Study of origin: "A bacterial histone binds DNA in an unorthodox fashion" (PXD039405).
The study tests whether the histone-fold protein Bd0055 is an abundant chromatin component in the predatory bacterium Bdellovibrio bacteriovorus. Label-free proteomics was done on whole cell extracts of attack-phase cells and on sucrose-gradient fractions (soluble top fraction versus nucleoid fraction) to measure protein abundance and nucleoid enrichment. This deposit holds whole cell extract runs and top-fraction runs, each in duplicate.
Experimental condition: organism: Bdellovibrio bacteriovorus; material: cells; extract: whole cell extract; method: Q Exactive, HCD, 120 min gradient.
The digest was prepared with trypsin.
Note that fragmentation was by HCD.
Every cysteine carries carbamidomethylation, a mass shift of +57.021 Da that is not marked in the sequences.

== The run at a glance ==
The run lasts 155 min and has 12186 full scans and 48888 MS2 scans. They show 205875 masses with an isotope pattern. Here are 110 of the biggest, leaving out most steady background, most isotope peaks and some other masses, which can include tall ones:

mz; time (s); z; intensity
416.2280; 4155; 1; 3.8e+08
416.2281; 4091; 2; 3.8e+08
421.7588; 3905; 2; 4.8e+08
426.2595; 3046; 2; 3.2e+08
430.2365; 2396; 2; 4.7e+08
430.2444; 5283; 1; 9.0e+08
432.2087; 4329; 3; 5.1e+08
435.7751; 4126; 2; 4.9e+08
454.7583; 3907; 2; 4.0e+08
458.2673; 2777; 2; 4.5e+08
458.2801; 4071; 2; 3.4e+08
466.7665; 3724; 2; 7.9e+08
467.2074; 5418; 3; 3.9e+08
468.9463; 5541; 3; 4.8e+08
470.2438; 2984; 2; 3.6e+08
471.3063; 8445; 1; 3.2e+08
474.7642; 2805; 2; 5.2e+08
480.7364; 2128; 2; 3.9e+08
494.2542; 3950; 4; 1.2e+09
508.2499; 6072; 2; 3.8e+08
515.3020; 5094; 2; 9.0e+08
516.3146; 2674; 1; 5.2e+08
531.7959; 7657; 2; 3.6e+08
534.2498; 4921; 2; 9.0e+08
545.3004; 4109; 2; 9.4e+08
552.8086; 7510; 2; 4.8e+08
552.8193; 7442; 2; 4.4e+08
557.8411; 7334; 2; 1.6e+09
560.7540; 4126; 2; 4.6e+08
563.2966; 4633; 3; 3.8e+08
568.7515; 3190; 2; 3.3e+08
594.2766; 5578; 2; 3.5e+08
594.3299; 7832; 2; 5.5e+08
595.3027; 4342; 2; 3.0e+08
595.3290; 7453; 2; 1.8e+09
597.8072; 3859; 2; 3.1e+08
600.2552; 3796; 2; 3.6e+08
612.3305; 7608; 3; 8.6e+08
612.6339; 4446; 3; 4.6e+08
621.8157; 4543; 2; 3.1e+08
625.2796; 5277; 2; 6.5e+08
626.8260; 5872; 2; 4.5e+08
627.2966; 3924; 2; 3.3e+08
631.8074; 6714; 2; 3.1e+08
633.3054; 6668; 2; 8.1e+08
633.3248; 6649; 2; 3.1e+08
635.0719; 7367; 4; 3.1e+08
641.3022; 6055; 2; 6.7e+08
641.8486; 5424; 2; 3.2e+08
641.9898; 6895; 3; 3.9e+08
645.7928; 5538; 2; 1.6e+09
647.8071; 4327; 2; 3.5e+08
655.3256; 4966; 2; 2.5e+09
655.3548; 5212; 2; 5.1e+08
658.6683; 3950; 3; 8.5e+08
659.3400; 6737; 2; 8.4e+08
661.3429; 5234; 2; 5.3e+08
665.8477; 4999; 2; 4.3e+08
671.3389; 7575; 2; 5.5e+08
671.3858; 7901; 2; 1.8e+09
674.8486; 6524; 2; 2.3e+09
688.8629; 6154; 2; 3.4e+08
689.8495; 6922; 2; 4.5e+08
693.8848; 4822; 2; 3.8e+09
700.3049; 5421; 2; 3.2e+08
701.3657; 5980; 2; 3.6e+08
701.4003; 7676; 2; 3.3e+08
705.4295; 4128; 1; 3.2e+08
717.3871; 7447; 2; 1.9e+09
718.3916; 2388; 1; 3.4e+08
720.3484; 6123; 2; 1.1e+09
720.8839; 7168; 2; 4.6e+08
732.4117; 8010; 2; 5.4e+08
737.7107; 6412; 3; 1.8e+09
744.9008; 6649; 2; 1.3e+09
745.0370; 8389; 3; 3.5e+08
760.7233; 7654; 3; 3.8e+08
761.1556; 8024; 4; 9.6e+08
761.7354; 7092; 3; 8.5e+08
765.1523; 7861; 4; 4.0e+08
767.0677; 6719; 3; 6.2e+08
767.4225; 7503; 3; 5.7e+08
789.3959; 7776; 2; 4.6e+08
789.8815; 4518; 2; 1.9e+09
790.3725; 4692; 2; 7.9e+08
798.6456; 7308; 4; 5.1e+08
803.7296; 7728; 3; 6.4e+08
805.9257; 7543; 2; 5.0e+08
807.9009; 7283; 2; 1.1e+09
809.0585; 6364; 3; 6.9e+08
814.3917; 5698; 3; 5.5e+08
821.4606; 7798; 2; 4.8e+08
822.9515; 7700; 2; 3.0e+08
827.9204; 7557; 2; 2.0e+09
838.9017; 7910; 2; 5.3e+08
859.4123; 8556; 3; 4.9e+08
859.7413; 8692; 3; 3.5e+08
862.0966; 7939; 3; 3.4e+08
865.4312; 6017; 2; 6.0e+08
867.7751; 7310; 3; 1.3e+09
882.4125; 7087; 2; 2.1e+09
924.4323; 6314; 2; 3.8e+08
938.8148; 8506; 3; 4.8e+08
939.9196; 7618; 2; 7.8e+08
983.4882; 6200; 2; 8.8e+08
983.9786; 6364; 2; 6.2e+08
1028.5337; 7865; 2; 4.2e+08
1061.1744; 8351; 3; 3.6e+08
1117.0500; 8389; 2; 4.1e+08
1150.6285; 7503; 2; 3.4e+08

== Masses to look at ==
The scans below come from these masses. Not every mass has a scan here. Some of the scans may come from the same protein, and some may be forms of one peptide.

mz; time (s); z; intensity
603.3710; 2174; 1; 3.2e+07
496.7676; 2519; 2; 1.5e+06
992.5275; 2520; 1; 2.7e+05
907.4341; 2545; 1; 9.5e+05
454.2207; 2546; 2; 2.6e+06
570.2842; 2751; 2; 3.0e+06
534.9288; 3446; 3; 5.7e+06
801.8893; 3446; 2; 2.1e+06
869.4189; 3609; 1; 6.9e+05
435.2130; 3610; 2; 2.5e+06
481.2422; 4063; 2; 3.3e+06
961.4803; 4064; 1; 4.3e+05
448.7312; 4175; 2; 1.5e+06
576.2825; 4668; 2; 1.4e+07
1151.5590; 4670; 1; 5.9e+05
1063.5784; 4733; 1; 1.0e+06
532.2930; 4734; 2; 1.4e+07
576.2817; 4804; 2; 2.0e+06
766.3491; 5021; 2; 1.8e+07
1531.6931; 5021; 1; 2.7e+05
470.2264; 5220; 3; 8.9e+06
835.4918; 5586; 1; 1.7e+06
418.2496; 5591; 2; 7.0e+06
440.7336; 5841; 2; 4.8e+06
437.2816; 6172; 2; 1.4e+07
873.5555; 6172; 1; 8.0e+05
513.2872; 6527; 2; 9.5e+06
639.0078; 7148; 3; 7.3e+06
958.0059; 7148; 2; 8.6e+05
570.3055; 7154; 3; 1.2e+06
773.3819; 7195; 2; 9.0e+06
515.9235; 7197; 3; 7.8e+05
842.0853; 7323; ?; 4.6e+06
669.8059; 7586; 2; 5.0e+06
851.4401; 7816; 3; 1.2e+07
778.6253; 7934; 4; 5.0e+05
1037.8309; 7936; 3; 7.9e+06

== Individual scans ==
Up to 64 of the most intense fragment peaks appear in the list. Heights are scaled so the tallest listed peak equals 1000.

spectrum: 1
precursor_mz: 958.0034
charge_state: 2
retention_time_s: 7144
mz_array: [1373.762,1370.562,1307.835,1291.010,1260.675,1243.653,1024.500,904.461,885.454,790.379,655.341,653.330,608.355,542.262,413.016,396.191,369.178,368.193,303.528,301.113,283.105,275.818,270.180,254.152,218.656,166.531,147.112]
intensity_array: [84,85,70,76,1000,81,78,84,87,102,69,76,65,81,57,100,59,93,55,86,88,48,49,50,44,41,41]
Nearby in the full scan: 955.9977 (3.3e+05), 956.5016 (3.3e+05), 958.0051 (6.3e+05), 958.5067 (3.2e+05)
Annotated peaks:
ion	m/z
y1	147.11
b3-H2O	283.11
b3	301.11
b4-H2O	396.19
b5	542.26
PFIIH internal	608.36
y6	653.33
b6	655.34
y7	790.38
y8-H2O	885.45
y11-NH3	1243.65
y11	1260.68
y12	1373.76
Top candidate: ENGLQIPFIIHTGYGQK [0.90]
From: Putative response regulatory protein (Bd1347, Q6MNB3)

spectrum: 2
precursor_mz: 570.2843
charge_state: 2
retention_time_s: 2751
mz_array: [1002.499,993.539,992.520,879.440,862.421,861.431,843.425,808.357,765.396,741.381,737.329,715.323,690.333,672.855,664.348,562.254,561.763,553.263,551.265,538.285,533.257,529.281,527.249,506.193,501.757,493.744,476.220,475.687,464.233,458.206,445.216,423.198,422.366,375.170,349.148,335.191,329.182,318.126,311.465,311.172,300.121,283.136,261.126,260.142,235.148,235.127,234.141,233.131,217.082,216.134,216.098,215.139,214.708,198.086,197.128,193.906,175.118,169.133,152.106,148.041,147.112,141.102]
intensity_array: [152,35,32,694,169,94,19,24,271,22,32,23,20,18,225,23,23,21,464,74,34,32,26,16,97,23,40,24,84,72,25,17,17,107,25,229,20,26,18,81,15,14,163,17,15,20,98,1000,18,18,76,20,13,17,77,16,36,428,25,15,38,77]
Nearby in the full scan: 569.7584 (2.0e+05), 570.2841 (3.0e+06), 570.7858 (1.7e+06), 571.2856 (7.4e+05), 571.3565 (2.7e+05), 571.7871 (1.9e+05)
Annotated peaks:
ion	m/z
y1	147.11
b2-CH4SO	197.13
NT-H2O internal	198.09
TI internal	215.14
NT internal	216.10
y2-H2O	216.13
SE internal	217.08
a2	233.13
y2	234.14
b2	261.13
b3-CH4SO	311.17
SET internal	318.13
INT internal	329.18
y3	335.19
b3	375.17
b4-H2O	458.21
y4	464.23
b4	476.22
y5-H2O	533.26
precursor-CH4SO++	538.29
y5	551.27
precursor-NH3++	561.76
y6	664.35
y7	765.40
y8-H2O	861.43
y8	879.44
y9	992.52
Top candidate: M[Oxidation]INTISETSK [0.99]
From: Putative response regulatory protein (Bd1347, Q6MNB3)

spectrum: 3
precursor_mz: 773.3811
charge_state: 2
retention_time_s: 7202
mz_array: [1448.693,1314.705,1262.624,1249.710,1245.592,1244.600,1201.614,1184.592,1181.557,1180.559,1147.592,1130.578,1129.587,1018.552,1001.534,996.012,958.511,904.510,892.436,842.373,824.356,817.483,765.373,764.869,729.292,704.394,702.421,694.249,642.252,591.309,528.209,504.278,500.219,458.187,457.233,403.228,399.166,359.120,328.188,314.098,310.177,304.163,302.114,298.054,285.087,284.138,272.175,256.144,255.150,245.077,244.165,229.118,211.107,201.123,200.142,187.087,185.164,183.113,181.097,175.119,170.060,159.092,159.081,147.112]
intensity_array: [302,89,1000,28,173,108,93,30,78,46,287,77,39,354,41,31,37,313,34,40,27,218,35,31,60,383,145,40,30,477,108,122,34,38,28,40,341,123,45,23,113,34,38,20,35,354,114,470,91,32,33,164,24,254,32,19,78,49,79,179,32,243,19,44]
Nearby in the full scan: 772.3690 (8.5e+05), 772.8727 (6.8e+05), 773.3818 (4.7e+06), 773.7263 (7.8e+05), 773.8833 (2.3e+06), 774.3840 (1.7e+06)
Annotated peaks:
ion	m/z
imm W	159.09
y1	175.12
SL-H2O internal	183.11
SL internal	201.12
VE-H2O internal	211.11
VE internal	229.12
DE internal	245.08
a2	256.14
b2	284.14
WD internal	302.11
y2	304.16
DEN internal	359.12
b3	399.17
y3	403.23
y4	504.28
b4	528.21
y5	591.31
b5	642.25
y6	704.39
precursor-NH3++	764.87
precursor-NH3++ isotope	765.37
y7	817.48
b7-H2O	824.36
b7	842.37
y8	904.51
y9-NH3	1001.53
y9	1018.55
y10-H2O	1129.59
y10-NH3	1130.58
y10	1147.59
y11-NH3	1245.59
y11	1262.62
y12	1448.69
Top candidate: PWDENSLISTVER [0.99]
From: Putative response regulatory protein (Bd1347, Q6MNB3)

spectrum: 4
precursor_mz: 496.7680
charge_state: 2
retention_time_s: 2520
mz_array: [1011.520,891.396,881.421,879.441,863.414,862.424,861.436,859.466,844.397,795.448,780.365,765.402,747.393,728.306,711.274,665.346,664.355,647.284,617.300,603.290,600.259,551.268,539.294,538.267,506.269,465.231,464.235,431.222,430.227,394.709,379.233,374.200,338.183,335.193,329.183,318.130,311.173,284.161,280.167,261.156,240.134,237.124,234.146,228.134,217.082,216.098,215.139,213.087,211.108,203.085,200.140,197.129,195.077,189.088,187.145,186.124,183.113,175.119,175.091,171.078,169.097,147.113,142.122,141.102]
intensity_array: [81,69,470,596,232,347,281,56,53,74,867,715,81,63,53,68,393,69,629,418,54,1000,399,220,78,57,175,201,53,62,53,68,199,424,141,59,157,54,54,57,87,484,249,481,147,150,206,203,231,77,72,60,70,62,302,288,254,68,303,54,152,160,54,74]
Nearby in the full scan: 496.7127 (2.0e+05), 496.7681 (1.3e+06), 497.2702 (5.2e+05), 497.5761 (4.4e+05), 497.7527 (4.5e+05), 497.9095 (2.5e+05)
Relative to scan 2, this peptide measures about 147.03 Da lighter. The peaks in common include scan 2's y1, y2, y3, y4, y5, y6, y7 and y8. Shifted by that mass: that scan's b3 to 228.13 (b2 here), b4 to 329.18 (b3 here).
Annotated peaks:
ion	m/z
y1	147.11
TS-H2O internal	171.08
TI-CO internal	187.15
TS internal	189.09
TI-H2O internal	197.13
a2	200.14
b2-NH3	211.11
TI internal	215.14
NT internal	216.10
SE internal	217.08
b2	228.13
y2	234.15
b3-H2O	311.17
SET internal	318.13
b3	329.18
y3	335.19
y7-H2O++	374.20
y8-H2O++	431.22
y4	464.24
y5	551.27
y6	664.36
y7-H2O	747.39
y7	765.40
y8-H2O	861.44
y8-NH3	862.42
y8	879.44
Top candidate: INTISETSK [0.99]
From: Putative response regulatory protein (Bd1347, Q6MNB3)

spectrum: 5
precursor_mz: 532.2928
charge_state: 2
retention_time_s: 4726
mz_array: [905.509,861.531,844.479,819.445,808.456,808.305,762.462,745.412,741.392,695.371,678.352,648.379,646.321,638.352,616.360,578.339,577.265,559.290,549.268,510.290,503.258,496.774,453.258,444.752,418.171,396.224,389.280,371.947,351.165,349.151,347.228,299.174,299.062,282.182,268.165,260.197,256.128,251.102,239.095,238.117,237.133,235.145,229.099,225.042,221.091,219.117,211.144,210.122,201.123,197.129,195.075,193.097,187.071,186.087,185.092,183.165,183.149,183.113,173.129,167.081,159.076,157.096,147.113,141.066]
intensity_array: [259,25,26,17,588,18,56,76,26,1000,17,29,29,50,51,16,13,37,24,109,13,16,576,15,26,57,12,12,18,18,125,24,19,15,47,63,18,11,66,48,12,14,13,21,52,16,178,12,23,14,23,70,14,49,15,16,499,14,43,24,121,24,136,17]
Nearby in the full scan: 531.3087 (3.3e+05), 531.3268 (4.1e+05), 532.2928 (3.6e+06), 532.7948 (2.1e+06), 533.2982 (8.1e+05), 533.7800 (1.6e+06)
Annotated peaks:
ion	m/z
b2-H2O	141.07
y1	147.11
SP-CO internal	157.10
b2	159.08
SP-H2O internal	167.08
SL-CO internal	173.13
SL-H2O internal	183.11
PL-CO internal	183.15
SP internal	185.09
GQ internal	186.09
SL internal	201.12
PL internal	211.14
b3-H2O	238.12
YS internal	251.10
b3	256.13
y2	260.20
PLG internal	268.17
LGQ internal	299.17
y3	347.23
GQY internal	349.15
PLGQ internal	396.22
y8++	453.26
y9++	496.77
y4	510.29
PLGQY internal	559.29
y5	638.35
PLGQYS internal	646.32
y6-NH3	678.35
y6	695.37
y7	808.46
y8	905.51
Top candidate: ASPLGQYSLK [0.99]
From: Tetratricopeptide repeat protein (Bd0831, Q6MPL8)

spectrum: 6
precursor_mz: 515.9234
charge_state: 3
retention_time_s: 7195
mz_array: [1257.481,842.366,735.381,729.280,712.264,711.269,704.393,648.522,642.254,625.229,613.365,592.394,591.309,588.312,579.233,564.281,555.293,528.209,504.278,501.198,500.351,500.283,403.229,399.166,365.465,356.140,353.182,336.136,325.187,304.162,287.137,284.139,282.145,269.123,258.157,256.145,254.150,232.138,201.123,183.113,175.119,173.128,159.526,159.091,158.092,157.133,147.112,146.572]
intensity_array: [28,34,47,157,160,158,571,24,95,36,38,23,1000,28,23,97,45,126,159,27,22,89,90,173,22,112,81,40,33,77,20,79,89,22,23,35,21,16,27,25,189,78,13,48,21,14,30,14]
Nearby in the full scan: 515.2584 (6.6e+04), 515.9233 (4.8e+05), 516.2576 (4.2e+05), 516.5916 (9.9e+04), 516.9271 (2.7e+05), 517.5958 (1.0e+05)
Same neutral mass as scan 3, at another charge and at about the same time. Shared peaks include scan 3's b5, b7, y1, y2, y3, y4, y5 and y6.
Annotated peaks:
ion	m/z
y1-NH3	158.09
imm W	159.09
SL-CO internal	173.13
y1	175.12
SL-H2O internal	183.11
SL internal	201.12
a2	256.15
b2	284.14
y2-NH3	287.14
y2	304.16
b3	399.17
y3	403.23
y4	504.28
b4	528.21
y5	591.31
b5-NH3	625.23
b5	642.25
y6	704.39
b6-H2O	711.27
b6	729.28
b7	842.37
Top candidate: PWDENSLISTVER [0.99]
From: Putative response regulatory protein (Bd1347, Q6MNB3)

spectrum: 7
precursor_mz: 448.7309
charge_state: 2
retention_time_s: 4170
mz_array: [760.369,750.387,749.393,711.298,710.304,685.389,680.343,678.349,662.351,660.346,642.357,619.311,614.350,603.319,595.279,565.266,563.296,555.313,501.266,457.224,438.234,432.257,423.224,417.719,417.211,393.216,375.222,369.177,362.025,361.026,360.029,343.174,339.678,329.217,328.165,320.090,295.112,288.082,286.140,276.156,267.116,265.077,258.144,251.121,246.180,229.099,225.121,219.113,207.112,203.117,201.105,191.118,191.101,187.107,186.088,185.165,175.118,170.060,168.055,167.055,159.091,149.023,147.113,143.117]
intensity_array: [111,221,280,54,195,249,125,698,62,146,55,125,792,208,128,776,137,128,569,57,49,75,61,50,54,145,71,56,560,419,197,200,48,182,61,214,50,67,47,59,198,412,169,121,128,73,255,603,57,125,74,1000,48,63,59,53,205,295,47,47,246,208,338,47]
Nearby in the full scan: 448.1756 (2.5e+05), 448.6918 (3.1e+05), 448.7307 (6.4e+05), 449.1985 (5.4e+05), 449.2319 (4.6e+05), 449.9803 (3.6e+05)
Annotated peaks:
ion	m/z
y1	147.11
a2	191.12
b2-H2O	201.11
b2	219.11
y2	246.18
IGD internal	286.14
GDM[Oxidation] internal	320.09
y3-CH4SO	329.22
y6++	339.68
y3	393.22
y5-CH4SO	501.27
y5	565.27
y6-CH4SO	614.35
y6	678.35
y7-CH4SO	685.39
Top candidate: FAIGDM[Oxidation]VK [0.99]
From: Tetratricopeptide repeat protein (Bd0831, Q6MPL8)

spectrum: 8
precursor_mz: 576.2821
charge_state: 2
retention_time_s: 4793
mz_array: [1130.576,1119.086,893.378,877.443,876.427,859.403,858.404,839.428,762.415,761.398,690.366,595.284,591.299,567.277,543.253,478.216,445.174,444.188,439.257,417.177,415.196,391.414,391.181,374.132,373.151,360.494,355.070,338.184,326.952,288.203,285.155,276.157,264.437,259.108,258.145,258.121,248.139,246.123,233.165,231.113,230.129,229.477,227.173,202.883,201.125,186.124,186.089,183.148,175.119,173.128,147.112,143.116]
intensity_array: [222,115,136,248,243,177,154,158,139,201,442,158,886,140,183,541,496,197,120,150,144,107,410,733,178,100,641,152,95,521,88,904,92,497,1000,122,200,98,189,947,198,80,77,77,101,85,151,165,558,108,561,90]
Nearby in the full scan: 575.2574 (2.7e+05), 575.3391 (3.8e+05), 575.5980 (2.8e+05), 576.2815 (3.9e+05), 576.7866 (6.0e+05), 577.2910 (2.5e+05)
Annotated peaks:
ion	m/z
y1	147.11
LS-CO internal	173.13
LS internal	201.13
a2	248.14
b2-H2O	258.12
y2-H2O	258.15
b2-NH3	259.11
y2	276.16
b3-H2O	373.15
b3-NH3	374.13
y3	391.18
b4-H2O	444.19
b4-NH3	445.17
y4	478.22
b5-H2O	543.25
precursor-H2O++	567.28
y5	591.30
y6	690.37
y7	761.40
b8-H2O	858.40
y8-NH3	859.40
b8	876.43
Top candidate: QFDAVLSDEK [0.99]
From: Putative response regulatory protein (Bd1347, Q6MNB3)

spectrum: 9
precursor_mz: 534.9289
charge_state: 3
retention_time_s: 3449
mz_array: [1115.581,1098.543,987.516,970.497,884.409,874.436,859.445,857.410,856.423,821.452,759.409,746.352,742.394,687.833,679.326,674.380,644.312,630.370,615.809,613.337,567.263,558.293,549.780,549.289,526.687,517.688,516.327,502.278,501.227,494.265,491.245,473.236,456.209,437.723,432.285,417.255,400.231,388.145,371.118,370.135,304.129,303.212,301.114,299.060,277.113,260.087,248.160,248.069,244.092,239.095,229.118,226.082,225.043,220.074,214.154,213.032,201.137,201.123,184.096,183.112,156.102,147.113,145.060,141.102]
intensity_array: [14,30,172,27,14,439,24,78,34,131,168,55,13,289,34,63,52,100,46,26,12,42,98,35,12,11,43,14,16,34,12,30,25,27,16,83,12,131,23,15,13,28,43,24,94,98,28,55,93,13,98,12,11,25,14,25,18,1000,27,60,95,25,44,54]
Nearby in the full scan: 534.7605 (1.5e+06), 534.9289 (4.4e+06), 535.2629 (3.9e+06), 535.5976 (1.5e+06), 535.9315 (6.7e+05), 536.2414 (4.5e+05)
Annotated peaks:
ion	m/z
SG internal	145.06
y1	147.11
a2	201.12
b2	229.12
DQ internal	244.09
SGD internal	260.09
GDQ internal	301.11
y2	303.21
SGDQ internal	388.15
y3-NH3	400.23
y3	417.26
y7++	437.72
y8++	494.27
y4	516.33
y9-H2O++	549.29
y9-NH3++	549.78
y9++	558.29
y5-NH3	613.34
y10++	615.81
y5	630.37
y11++	644.31
y12-NH3++	679.33
y12++	687.83
y6	759.41
y7-H2O	856.42
y7-NH3	857.41
y7	874.44
y8-NH3	970.50
y8	987.52
y9-NH3	1098.54
y9	1115.58
Top candidate: DISGDQIDENVNRK [0.99]
From: Tetratricopeptide repeat protein (Bd0831, Q6MPL8)

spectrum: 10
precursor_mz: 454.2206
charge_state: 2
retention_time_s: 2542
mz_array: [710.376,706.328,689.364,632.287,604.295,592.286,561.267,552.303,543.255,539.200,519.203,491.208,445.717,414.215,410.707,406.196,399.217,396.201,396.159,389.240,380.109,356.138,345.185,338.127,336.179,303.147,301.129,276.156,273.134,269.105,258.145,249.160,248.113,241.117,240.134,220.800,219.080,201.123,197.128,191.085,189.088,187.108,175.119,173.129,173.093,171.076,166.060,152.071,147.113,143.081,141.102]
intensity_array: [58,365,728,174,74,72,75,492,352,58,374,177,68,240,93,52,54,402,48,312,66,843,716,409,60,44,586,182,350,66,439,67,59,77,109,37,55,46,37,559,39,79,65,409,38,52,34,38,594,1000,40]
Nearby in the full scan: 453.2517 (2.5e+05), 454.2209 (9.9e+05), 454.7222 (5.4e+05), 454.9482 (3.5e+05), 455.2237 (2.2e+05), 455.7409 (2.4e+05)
Annotated peaks:
ion	m/z
y1	147.11
a2	191.09
b2	219.08
y2-H2O	258.15
MH internal	269.11
HY-CO internal	273.13
y2	276.16
HY internal	301.13
y5-H2O++	336.18
b3-H2O	338.13
y5++	345.19
b3	356.14
y3	389.24
YLE internal	406.20
y6++	410.71
HYL internal	414.22
a4	491.21
b4	519.20
HYLE internal	543.26
y4	552.30
a5	604.30
b5	632.29
y5	689.36
Top candidate: SMHYLEK [0.99]
From: Tetratricopeptide repeat protein (Bd0831, Q6MPL8)

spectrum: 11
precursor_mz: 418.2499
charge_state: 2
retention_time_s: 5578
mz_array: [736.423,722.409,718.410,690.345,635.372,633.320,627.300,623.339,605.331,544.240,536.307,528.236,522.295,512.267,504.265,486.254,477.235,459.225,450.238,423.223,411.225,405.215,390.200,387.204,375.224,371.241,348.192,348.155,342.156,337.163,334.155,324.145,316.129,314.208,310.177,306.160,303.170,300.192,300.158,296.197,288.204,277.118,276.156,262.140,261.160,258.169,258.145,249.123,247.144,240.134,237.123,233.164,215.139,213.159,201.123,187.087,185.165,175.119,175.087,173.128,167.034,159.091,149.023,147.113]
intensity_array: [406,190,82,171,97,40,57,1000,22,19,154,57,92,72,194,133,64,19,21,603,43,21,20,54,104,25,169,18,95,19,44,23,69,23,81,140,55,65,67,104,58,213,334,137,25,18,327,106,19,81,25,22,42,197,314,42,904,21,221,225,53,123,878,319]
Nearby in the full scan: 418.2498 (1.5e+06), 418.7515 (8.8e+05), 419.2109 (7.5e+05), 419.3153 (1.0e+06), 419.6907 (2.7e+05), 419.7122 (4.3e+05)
Annotated peaks:
ion	m/z
y1	147.11
LS-CO internal	173.13
a2	185.17
LS internal	201.12
b2	213.16
LF-CO internal	233.16
FE-CO internal	249.12
y2-H2O	258.15
LF internal	261.16
y2	276.16
FE internal	277.12
LSL-H2O internal	296.20
b3	300.19
y5-H2O++	303.17
LSL internal	314.21
SLF internal	348.19
LFE internal	390.20
y3-H2O	405.22
y3	423.22
SLFE internal	477.24
y4	536.31
y5-H2O	605.33
y5	623.34
y6-H2O	718.41
y6	736.42
Top candidate: VLSLFEK [0.99]
From: Tetratricopeptide repeat protein (Bd0831, Q6MPL8)

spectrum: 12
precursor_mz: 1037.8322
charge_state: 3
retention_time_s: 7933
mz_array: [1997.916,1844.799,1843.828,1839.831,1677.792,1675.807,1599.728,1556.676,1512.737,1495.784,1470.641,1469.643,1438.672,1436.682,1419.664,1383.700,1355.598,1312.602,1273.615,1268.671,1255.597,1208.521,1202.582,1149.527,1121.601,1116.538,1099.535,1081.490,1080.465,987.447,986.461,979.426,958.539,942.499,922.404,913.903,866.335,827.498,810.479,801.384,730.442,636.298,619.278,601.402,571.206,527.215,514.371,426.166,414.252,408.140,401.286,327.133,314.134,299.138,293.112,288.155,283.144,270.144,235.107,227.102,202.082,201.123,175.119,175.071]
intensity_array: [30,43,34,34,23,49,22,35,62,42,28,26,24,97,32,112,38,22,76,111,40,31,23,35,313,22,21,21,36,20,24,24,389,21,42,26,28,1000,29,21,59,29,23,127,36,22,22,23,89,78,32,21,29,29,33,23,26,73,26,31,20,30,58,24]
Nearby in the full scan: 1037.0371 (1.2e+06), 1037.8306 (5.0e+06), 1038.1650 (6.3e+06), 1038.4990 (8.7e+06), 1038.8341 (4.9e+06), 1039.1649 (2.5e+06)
Annotated peaks:
ion	m/z
b2	175.07
y1	175.12
SL internal	201.12
SN internal	202.08
PE internal	227.10
AY internal	235.11
b3-H2O	270.14
b3	288.16
YE internal	293.11
YY-CO internal	299.14
PES internal	314.13
YY internal	327.13
y3	401.29
YED internal	408.14
y7++	414.25
DFY internal	426.17
y4	514.37
AYYE internal	527.22
YYED internal	571.21
y5	601.40
b6-NH3	619.28
b6	636.30
y6	730.44
y7-NH3	810.48
y7	827.50
b16-NH3++	913.90
b16++	922.40
y8	958.54
y9	1121.60
b11	1202.58
b12-H2O	1255.60
y10	1268.67
b12	1273.62
y11	1383.70
b13-NH3	1419.66
b13	1436.68
y12	1512.74
b14	1599.73
y13	1675.81
b16	1843.83
Top candidate: SSLSNFQTLHSAYYEDFYMPESLLLR [0.99]
From: Tetratricopeptide repeat protein (Bd0831, Q6MPL8)

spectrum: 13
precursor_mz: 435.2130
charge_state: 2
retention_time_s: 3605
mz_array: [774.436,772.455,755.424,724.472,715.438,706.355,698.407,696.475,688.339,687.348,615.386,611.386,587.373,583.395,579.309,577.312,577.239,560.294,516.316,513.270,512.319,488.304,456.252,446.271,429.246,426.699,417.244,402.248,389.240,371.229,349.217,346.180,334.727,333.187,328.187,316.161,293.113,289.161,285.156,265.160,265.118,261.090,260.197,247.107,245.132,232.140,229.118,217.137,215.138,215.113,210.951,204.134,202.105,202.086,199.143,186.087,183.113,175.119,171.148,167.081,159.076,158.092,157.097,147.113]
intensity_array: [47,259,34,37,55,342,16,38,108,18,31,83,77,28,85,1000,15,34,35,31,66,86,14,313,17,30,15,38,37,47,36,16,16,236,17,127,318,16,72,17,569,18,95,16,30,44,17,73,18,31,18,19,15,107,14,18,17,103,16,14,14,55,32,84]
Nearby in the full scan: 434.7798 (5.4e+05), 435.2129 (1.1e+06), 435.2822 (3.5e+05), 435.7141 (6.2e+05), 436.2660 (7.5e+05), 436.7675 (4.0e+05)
Annotated peaks:
ion	m/z
y1-NH3	158.09
TG internal	159.08
y1	175.12
y2-NH3	215.11
IT internal	215.14
MI-CO internal	217.14
y2	232.14
MI internal	245.13
EM internal	261.09
a2	265.12
y5++	289.16
b2	293.11
y3-NH3	316.16
y3	333.19
MIT internal	346.18
precursor-NH3++	426.70
y4-NH3	429.25
y4	446.27
y5	577.31
y6-H2O	688.34
y6	706.36
Top candidate: YEMITGR [0.99]
From: Tetratricopeptide repeat protein (Bd0831, Q6MPL8)

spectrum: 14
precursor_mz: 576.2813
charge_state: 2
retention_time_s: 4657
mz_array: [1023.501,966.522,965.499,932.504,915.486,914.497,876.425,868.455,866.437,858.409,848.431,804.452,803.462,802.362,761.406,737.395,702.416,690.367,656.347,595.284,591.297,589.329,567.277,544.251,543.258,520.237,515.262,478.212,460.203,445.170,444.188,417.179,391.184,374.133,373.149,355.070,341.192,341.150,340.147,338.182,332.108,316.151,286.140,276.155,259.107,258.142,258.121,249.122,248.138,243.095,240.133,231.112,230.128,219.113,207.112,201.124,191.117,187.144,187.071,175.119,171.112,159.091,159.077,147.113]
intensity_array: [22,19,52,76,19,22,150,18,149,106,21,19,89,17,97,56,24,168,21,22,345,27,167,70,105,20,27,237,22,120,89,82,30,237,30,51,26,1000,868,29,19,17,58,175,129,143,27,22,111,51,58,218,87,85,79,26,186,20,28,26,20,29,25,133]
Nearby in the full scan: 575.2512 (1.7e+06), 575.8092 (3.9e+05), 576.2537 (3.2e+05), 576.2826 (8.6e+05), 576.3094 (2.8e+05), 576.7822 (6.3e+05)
The same precursor as scan 8, but 2 min earlier. The peaks in common include scan 8's y1, y2, y3, y4, y5, y6 and y7.
Annotated peaks:
ion	m/z
y1	147.11
DA-CO internal	159.08
AV internal	171.11
DA internal	187.07
LS internal	201.12
a2	248.14
b2-H2O	258.12
y2-H2O	258.14
b2-NH3	259.11
y2	276.16
DAV internal	286.14
LSD internal	316.15
SDE internal	332.11
b3-H2O	373.15
b3-NH3	374.13
y3	391.18
b4-H2O	444.19
b4-NH3	445.17
y4-H2O	460.20
y4	478.21
b5-H2O	543.26
precursor-H2O++	567.28
y5	591.30
b6-H2O	656.35
y6	690.37
y7	761.41
b8-H2O	858.41
y9	1023.50
Top candidate: QFDAVLSDEK [0.99]
From: Putative response regulatory protein (Bd1347, Q6MNB3)

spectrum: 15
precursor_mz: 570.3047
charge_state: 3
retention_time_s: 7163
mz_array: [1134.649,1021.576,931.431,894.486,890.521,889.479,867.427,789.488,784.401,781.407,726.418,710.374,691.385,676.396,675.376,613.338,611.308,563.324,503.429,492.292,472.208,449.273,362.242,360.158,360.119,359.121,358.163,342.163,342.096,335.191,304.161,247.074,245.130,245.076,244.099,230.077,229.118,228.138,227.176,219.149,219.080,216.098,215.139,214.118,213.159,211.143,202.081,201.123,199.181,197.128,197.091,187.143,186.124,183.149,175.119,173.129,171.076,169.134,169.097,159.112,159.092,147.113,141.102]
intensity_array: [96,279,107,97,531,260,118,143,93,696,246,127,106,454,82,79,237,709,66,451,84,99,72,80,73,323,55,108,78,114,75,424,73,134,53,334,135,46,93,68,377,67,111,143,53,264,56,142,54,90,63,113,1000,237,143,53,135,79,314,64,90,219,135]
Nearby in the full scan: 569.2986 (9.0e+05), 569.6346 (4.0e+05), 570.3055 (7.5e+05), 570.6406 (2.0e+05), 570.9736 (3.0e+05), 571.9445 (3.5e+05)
Annotated peaks:
ion	m/z
y1	175.12
a2	201.12
b2	229.12
y4	492.29
y5	563.32
b5	613.34
y6	691.39
b6	726.42
b7	889.48
Top candidate: VELRDLYEQAGFIR [0.99]
From: Tetratricopeptide repeat protein (Bd0831, Q6MPL8)
Likely co-fragmented peptide: NVNDELMTLLNSSKK (3+), giving y1 147.11, b2 214.12, y3 362.24, y4 449.27, y6 676.40, y9 1021.58, y10 1134.65

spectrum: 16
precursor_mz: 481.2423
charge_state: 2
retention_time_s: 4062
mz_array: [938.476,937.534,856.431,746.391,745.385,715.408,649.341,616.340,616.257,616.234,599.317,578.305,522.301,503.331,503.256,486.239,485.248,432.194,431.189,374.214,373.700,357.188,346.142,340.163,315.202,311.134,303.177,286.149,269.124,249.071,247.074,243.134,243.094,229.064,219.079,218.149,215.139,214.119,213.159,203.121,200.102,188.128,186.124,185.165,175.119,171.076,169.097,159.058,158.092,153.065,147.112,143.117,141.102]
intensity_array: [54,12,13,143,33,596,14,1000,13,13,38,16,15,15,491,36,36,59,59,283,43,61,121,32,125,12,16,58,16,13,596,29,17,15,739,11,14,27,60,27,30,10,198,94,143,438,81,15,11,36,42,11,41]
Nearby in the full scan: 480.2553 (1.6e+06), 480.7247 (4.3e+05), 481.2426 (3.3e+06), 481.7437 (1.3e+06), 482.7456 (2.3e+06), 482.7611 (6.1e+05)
Annotated peaks:
ion	m/z
y1-NH3	158.09
y1	175.12
VL-CO internal	185.17
AQ internal	200.10
VL internal	213.16
LE-CO internal	215.14
a2	219.08
b2-H2O	229.06
LE internal	243.13
b2	247.07
y2-NH3	286.15
y2	303.18
b3	346.14
y3-NH3	357.19
y3	374.21
y4-H2O	485.25
y4	503.26
y5-NH3	599.32
y5	616.34
y6	715.41
Top candidate: DMVLEAQR [0.99]
From: Putative response regulatory protein (Bd1347, Q6MNB3)

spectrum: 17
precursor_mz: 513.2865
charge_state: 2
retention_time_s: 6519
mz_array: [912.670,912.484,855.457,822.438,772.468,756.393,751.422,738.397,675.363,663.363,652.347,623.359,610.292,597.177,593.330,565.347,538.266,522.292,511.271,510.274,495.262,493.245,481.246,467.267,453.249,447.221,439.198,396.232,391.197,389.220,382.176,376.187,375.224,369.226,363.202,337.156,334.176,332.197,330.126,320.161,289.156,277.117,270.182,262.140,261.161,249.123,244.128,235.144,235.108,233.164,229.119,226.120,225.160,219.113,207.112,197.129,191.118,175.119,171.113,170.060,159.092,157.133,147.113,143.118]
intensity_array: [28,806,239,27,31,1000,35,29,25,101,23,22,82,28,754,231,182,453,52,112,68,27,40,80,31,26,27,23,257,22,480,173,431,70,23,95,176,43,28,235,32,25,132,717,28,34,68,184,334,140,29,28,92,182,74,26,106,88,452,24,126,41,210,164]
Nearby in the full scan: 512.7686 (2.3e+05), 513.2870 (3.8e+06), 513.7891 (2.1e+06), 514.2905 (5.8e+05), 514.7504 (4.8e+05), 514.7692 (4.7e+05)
Annotated peaks:
ion	m/z
a2	143.12
y1	147.11
b2	171.11
AF-CO internal	191.12
YA-CO internal	207.11
AF internal	219.11
ID internal	229.12
FI-CO internal	233.16
YA internal	235.11
y2-H2O	244.13
FI internal	261.16
y2	262.14
b3	270.18
GVY internal	320.16
AFI internal	332.20
VYA internal	334.18
y3	375.22
FID internal	376.19
YAF internal	382.18
GVYA internal	391.20
AFID internal	447.22
VYAF internal	481.25
YAFI internal	495.26
y4	522.29
y5	593.33
y6	756.39
y7	855.46
y8	912.48
Top candidate: LGVYAFIDK [0.99]
From: Putative response regulatory protein (Bd1347, Q6MNB3)

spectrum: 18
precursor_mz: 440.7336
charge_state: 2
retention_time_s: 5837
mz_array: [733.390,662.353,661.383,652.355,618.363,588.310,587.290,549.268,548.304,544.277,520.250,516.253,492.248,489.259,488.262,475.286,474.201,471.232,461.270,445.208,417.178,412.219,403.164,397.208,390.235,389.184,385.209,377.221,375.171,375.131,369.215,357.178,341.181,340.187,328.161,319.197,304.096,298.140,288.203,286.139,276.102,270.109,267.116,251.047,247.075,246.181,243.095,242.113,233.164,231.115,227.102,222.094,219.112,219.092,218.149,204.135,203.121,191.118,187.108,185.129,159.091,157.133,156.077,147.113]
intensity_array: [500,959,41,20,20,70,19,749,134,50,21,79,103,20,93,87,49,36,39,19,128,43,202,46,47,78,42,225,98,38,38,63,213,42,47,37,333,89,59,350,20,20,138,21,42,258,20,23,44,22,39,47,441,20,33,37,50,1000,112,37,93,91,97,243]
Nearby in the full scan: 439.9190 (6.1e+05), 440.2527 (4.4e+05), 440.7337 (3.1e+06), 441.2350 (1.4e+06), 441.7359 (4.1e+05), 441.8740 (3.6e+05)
Compared with scan 7, this peptide measures about 15.99 Da lighter. The peaks in common include scan 7's b2, y1 and y2. Moved by the same mass: scan 7's y3 to 377.22, y5 to 549.27, y6 to 662.35.
Annotated peaks:
ion	m/z
y1	147.11
AI-CO internal	157.13
AI internal	185.13
a2	191.12
MV-CO internal	203.12
b2	219.11
MV internal	231.12
y2	246.18
DM internal	247.08
IGD internal	286.14
GDM internal	304.10
AIGD internal	357.18
y3	377.22
GDMV internal	403.16
IGDM internal	417.18
y4	492.25
y5	549.27
y6	662.35
y7	733.39
Top candidate: FAIGDMVK [0.99]
From: Tetratricopeptide repeat protein (Bd0831, Q6MPL8)

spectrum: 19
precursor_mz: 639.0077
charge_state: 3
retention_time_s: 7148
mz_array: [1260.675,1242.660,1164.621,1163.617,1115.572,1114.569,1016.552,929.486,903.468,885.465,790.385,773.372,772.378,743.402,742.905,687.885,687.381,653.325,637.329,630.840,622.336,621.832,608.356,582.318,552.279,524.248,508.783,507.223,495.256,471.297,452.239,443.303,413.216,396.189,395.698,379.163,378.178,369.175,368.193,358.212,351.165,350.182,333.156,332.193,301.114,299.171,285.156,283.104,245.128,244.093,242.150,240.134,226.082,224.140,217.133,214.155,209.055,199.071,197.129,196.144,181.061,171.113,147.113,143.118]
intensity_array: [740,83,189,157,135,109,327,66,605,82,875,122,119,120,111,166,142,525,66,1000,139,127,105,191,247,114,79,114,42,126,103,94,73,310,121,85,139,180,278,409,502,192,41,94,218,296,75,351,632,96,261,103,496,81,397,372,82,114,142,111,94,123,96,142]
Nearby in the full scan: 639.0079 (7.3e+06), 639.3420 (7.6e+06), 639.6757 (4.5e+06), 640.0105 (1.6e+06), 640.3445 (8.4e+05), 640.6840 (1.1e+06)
Same neutral mass as scan 1, at another charge and at about the same time. Shared peaks include that scan's b3, y1, y6, y7 and y11.
Annotated peaks:
ion	m/z
GL-CO internal	143.12
y1	147.11
GL internal	171.11
LQ-CO internal	214.16
PF-CO internal	217.13
b2-H2O	226.08
LQ internal	242.15
b2	244.09
PF internal	245.13
b3-H2O	283.10
NGL internal	285.16
GLQ internal	299.17
b3	301.11
y3	332.19
IPF internal	358.21
TGYG internal	379.16
y7++	395.70
b4-H2O	396.19
NGLQ internal	413.22
y8++	452.24
IPFI internal	471.30
y4	495.26
y9++	508.78
b5-H2O	524.25
y5	552.28
y10++	582.32
PFIIH internal	608.36
y11-H2O++	621.83
y11-H2O++ isotope	622.34
y11++	630.84
b6-H2O	637.33
y6	653.33
y12++	687.38
y12++ isotope	687.89
y13-NH3++	742.91
y13-NH3++ isotope	743.40
y7-H2O	772.38
y7	790.39
y8-H2O	885.47
y8	903.47
y9	1016.55
y10	1163.62
y10 isotope	1164.62
y11-H2O	1242.66
y11	1260.68
Top candidate: ENGLQIPFIIHTGYGQK [0.99]
From: Putative response regulatory protein (Bd1347, Q6MNB3)

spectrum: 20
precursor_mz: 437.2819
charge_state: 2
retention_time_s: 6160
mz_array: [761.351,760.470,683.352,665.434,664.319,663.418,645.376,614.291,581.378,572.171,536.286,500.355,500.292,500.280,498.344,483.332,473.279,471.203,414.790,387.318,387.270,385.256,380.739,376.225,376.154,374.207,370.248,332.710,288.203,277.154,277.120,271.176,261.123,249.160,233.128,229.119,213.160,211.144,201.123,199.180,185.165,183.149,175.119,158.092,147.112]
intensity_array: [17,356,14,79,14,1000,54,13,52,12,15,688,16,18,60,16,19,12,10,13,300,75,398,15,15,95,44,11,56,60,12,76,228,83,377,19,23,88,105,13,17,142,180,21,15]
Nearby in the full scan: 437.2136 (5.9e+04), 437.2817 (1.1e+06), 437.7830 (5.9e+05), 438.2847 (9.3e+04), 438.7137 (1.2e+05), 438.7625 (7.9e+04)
Annotated peaks:
ion	m/z
y1-NH3	158.09
y1	175.12
a2	183.15
IV-CO internal	185.17
b2	211.14
IV internal	213.16
PY-CO internal	233.13
YI-CO internal	249.16
PY internal	261.12
y2-NH3	271.18
YI internal	277.15
y2	288.20
y3-NH3	370.25
b3	374.21
YIV internal	376.23
y6++	380.74
y3	387.27
PYIV internal	473.28
y4-NH3	483.33
y4	500.36
y5	663.42
y6	760.47
Top candidate: LPYIVLR [0.99]
From: Tetratricopeptide repeat protein (Bd0831, Q6MPL8)

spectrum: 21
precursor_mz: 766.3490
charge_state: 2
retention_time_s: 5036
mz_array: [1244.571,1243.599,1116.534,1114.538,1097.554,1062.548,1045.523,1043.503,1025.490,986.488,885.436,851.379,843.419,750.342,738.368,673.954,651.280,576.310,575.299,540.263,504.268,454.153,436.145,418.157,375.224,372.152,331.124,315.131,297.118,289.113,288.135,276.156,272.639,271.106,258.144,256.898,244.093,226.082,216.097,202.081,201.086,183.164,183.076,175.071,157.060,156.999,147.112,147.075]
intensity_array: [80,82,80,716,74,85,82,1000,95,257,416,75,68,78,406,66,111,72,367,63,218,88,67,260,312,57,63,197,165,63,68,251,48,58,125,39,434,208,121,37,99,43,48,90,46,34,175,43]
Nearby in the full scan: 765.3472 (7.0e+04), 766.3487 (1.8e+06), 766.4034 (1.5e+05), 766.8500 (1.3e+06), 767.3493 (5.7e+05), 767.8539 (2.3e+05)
Annotated peaks:
ion	m/z
a2	147.08
y1	147.11
b2-H2O	157.06
b2	175.07
EA-H2O internal	183.08
EA internal	201.09
SN internal	202.08
NE-CO internal	216.10
NE-H2O internal	226.08
NE internal	244.09
y2-H2O	258.14
b3-H2O	271.11
y2	276.16
b3	289.11
NEA-H2O internal	297.12
NEA internal	315.13
SNE internal	331.12
NEAG internal	372.15
y3	375.22
b4	418.16
y4	504.27
y5	575.30
y6	738.37
y7	885.44
y8	986.49
y9-H2O	1025.49
y9	1043.50
y10	1114.54
y11	1243.60
Top candidate: SSNEAGTFYAEVEK [0.99]
From: Tetratricopeptide repeat protein (Bd0831, Q6MPL8)

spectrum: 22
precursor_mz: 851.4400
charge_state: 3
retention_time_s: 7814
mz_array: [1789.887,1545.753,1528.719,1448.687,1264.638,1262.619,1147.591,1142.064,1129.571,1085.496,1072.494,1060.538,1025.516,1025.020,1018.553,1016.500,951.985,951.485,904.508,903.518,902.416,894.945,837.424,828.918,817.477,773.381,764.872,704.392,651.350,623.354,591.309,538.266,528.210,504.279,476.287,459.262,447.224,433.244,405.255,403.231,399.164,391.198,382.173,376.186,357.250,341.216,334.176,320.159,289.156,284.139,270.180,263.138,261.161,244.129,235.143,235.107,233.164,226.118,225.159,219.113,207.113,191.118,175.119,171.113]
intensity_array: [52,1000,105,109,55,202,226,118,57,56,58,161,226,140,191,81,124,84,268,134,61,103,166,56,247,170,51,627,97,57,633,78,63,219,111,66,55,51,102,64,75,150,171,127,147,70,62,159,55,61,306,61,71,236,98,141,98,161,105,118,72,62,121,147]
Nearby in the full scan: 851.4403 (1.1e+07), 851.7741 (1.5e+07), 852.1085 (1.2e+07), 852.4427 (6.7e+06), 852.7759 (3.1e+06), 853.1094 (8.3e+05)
Relative to scan 6, this peptide measures about 1006.55 Da heavier. Recurring here: that scan's y1, y3, y5 and y6.
Annotated peaks:
ion	m/z
b2	171.11
y1	175.12
AF-CO internal	191.12
YA-CO internal	207.11
AF internal	219.11
FI-CO internal	233.16
YA internal	235.11
VY-CO internal	235.14
y4-NH3++	244.13
FI internal	261.16
VY internal	263.14
b3	270.18
PW internal	284.14
GVY internal	320.16
VYA internal	334.18
FID internal	376.19
YAF internal	382.17
GVYA internal	391.20
PWD internal	399.16
y3	403.23
b4	433.24
AFID internal	447.22
a5	476.29
b5	504.28
PWDE internal	528.21
y5	591.31
a6	623.35
b6	651.35
y6	704.39
y13-NH3++	764.87
y13++	773.38
y7	817.48
y14-NH3++	828.92
y14++	837.42
y15++	894.95
y8	904.51
y16++	951.49
y16++ isotope	951.99
b18-NH3++	1016.50
y9	1018.55
b18++	1025.02
b18++ isotope	1025.52
y18++	1060.54
y19++	1142.06
y10	1147.59
y11	1262.62
y12	1448.69
y13-NH3	1528.72
y13	1545.75
Top candidate: LGVYAFIDKPWDENSLISTVER [0.99]
From: Putative response regulatory protein (Bd1347, Q6MNB3)

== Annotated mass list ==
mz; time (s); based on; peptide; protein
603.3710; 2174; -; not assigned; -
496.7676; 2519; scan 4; INTISETSK; Putative response regulatory protein (Q6MNB3)
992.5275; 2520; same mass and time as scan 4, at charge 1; INTISETSK; Putative response regulatory protein (Q6MNB3)
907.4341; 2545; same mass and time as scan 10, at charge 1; SMHYLEK; Tetratricopeptide repeat protein (Q6MPL8)
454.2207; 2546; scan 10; SMHYLEK; Tetratricopeptide repeat protein (Q6MPL8)
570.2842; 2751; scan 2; M[Oxidation]INTISETSK; Putative response regulatory protein (Q6MNB3)
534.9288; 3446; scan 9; DISGDQIDENVNRK; Tetratricopeptide repeat protein (Q6MPL8)
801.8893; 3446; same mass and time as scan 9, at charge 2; DISGDQIDENVNRK; Tetratricopeptide repeat protein (Q6MPL8)
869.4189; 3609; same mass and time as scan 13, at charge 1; YEMITGR; Tetratricopeptide repeat protein (Q6MPL8)
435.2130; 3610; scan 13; YEMITGR; Tetratricopeptide repeat protein (Q6MPL8)
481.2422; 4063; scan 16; DMVLEAQR; Putative response regulatory protein (Q6MNB3)
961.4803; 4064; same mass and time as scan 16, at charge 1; DMVLEAQR; Putative response regulatory protein (Q6MNB3)
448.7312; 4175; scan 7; FAIGDM[Oxidation]VK; Tetratricopeptide repeat protein (Q6MPL8)
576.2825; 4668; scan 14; QFDAVLSDEK; Putative response regulatory protein (Q6MNB3)
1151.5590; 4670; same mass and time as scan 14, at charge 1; QFDAVLSDEK; Putative response regulatory protein (Q6MNB3)
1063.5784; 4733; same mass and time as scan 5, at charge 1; ASPLGQYSLK; Tetratricopeptide repeat protein (Q6MPL8)
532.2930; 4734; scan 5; ASPLGQYSLK; Tetratricopeptide repeat protein (Q6MPL8)
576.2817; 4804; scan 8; QFDAVLSDEK; Putative response regulatory protein (Q6MNB3)
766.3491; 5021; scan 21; SSNEAGTFYAEVEK; Tetratricopeptide repeat protein (Q6MPL8)
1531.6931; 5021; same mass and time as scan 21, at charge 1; SSNEAGTFYAEVEK; Tetratricopeptide repeat protein (Q6MPL8)
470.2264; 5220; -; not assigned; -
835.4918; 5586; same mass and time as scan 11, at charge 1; VLSLFEK; Tetratricopeptide repeat protein (Q6MPL8)
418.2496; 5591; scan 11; VLSLFEK; Tetratricopeptide repeat protein (Q6MPL8)
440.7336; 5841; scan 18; FAIGDMVK; Tetratricopeptide repeat protein (Q6MPL8)
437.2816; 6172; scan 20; LPYIVLR; Tetratricopeptide repeat protein (Q6MPL8)
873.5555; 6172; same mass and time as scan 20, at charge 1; LPYIVLR; Tetratricopeptide repeat protein (Q6MPL8)
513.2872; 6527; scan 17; LGVYAFIDK; Putative response regulatory protein (Q6MNB3)
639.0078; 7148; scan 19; ENGLQIPFIIHTGYGQK; Putative response regulatory protein (Q6MNB3)
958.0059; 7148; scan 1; ENGLQIPFIIHTGYGQK; Putative response regulatory protein (Q6MNB3)
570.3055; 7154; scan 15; VELRDLYEQAGFIR; Tetratricopeptide repeat protein (Q6MPL8)
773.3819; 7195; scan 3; PWDENSLISTVER; Putative response regulatory protein (Q6MNB3)
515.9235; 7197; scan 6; PWDENSLISTVER; Putative response regulatory protein (Q6MNB3)
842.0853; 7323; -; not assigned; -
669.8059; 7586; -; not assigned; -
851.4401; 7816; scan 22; LGVYAFIDKPWDENSLISTVER; Putative response regulatory protein (Q6MNB3)
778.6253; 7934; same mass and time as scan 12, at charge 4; SSLSNFQTLHSAYYEDFYMPESLLLR; Tetratricopeptide repeat protein (Q6MPL8)
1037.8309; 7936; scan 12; SSLSNFQTLHSAYYEDFYMPESLLLR; Tetratricopeptide repeat protein (Q6MPL8)

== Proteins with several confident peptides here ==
- Scans 1, 2, 3, 4, 6, 8, 14, 16, 17, 19 and 22: 8 peptides of Putative response regulatory protein (Bd1347, Q6MNB3). These scans cover residues 18-27, 71-80 and 95-141 of its 152 residues.
- Scans 5, 7, 9, 10, 11, 12, 13, 15, 18, 20 and 21: 10 peptides of Tetratricopeptide repeat protein (Bd0831, Q6MPL8). These scans cover residues 287-312, 328-334, 349-362, 377-383, 394-400, 416-425, 436-443, 451-471 and 483-496 of its 529 residues.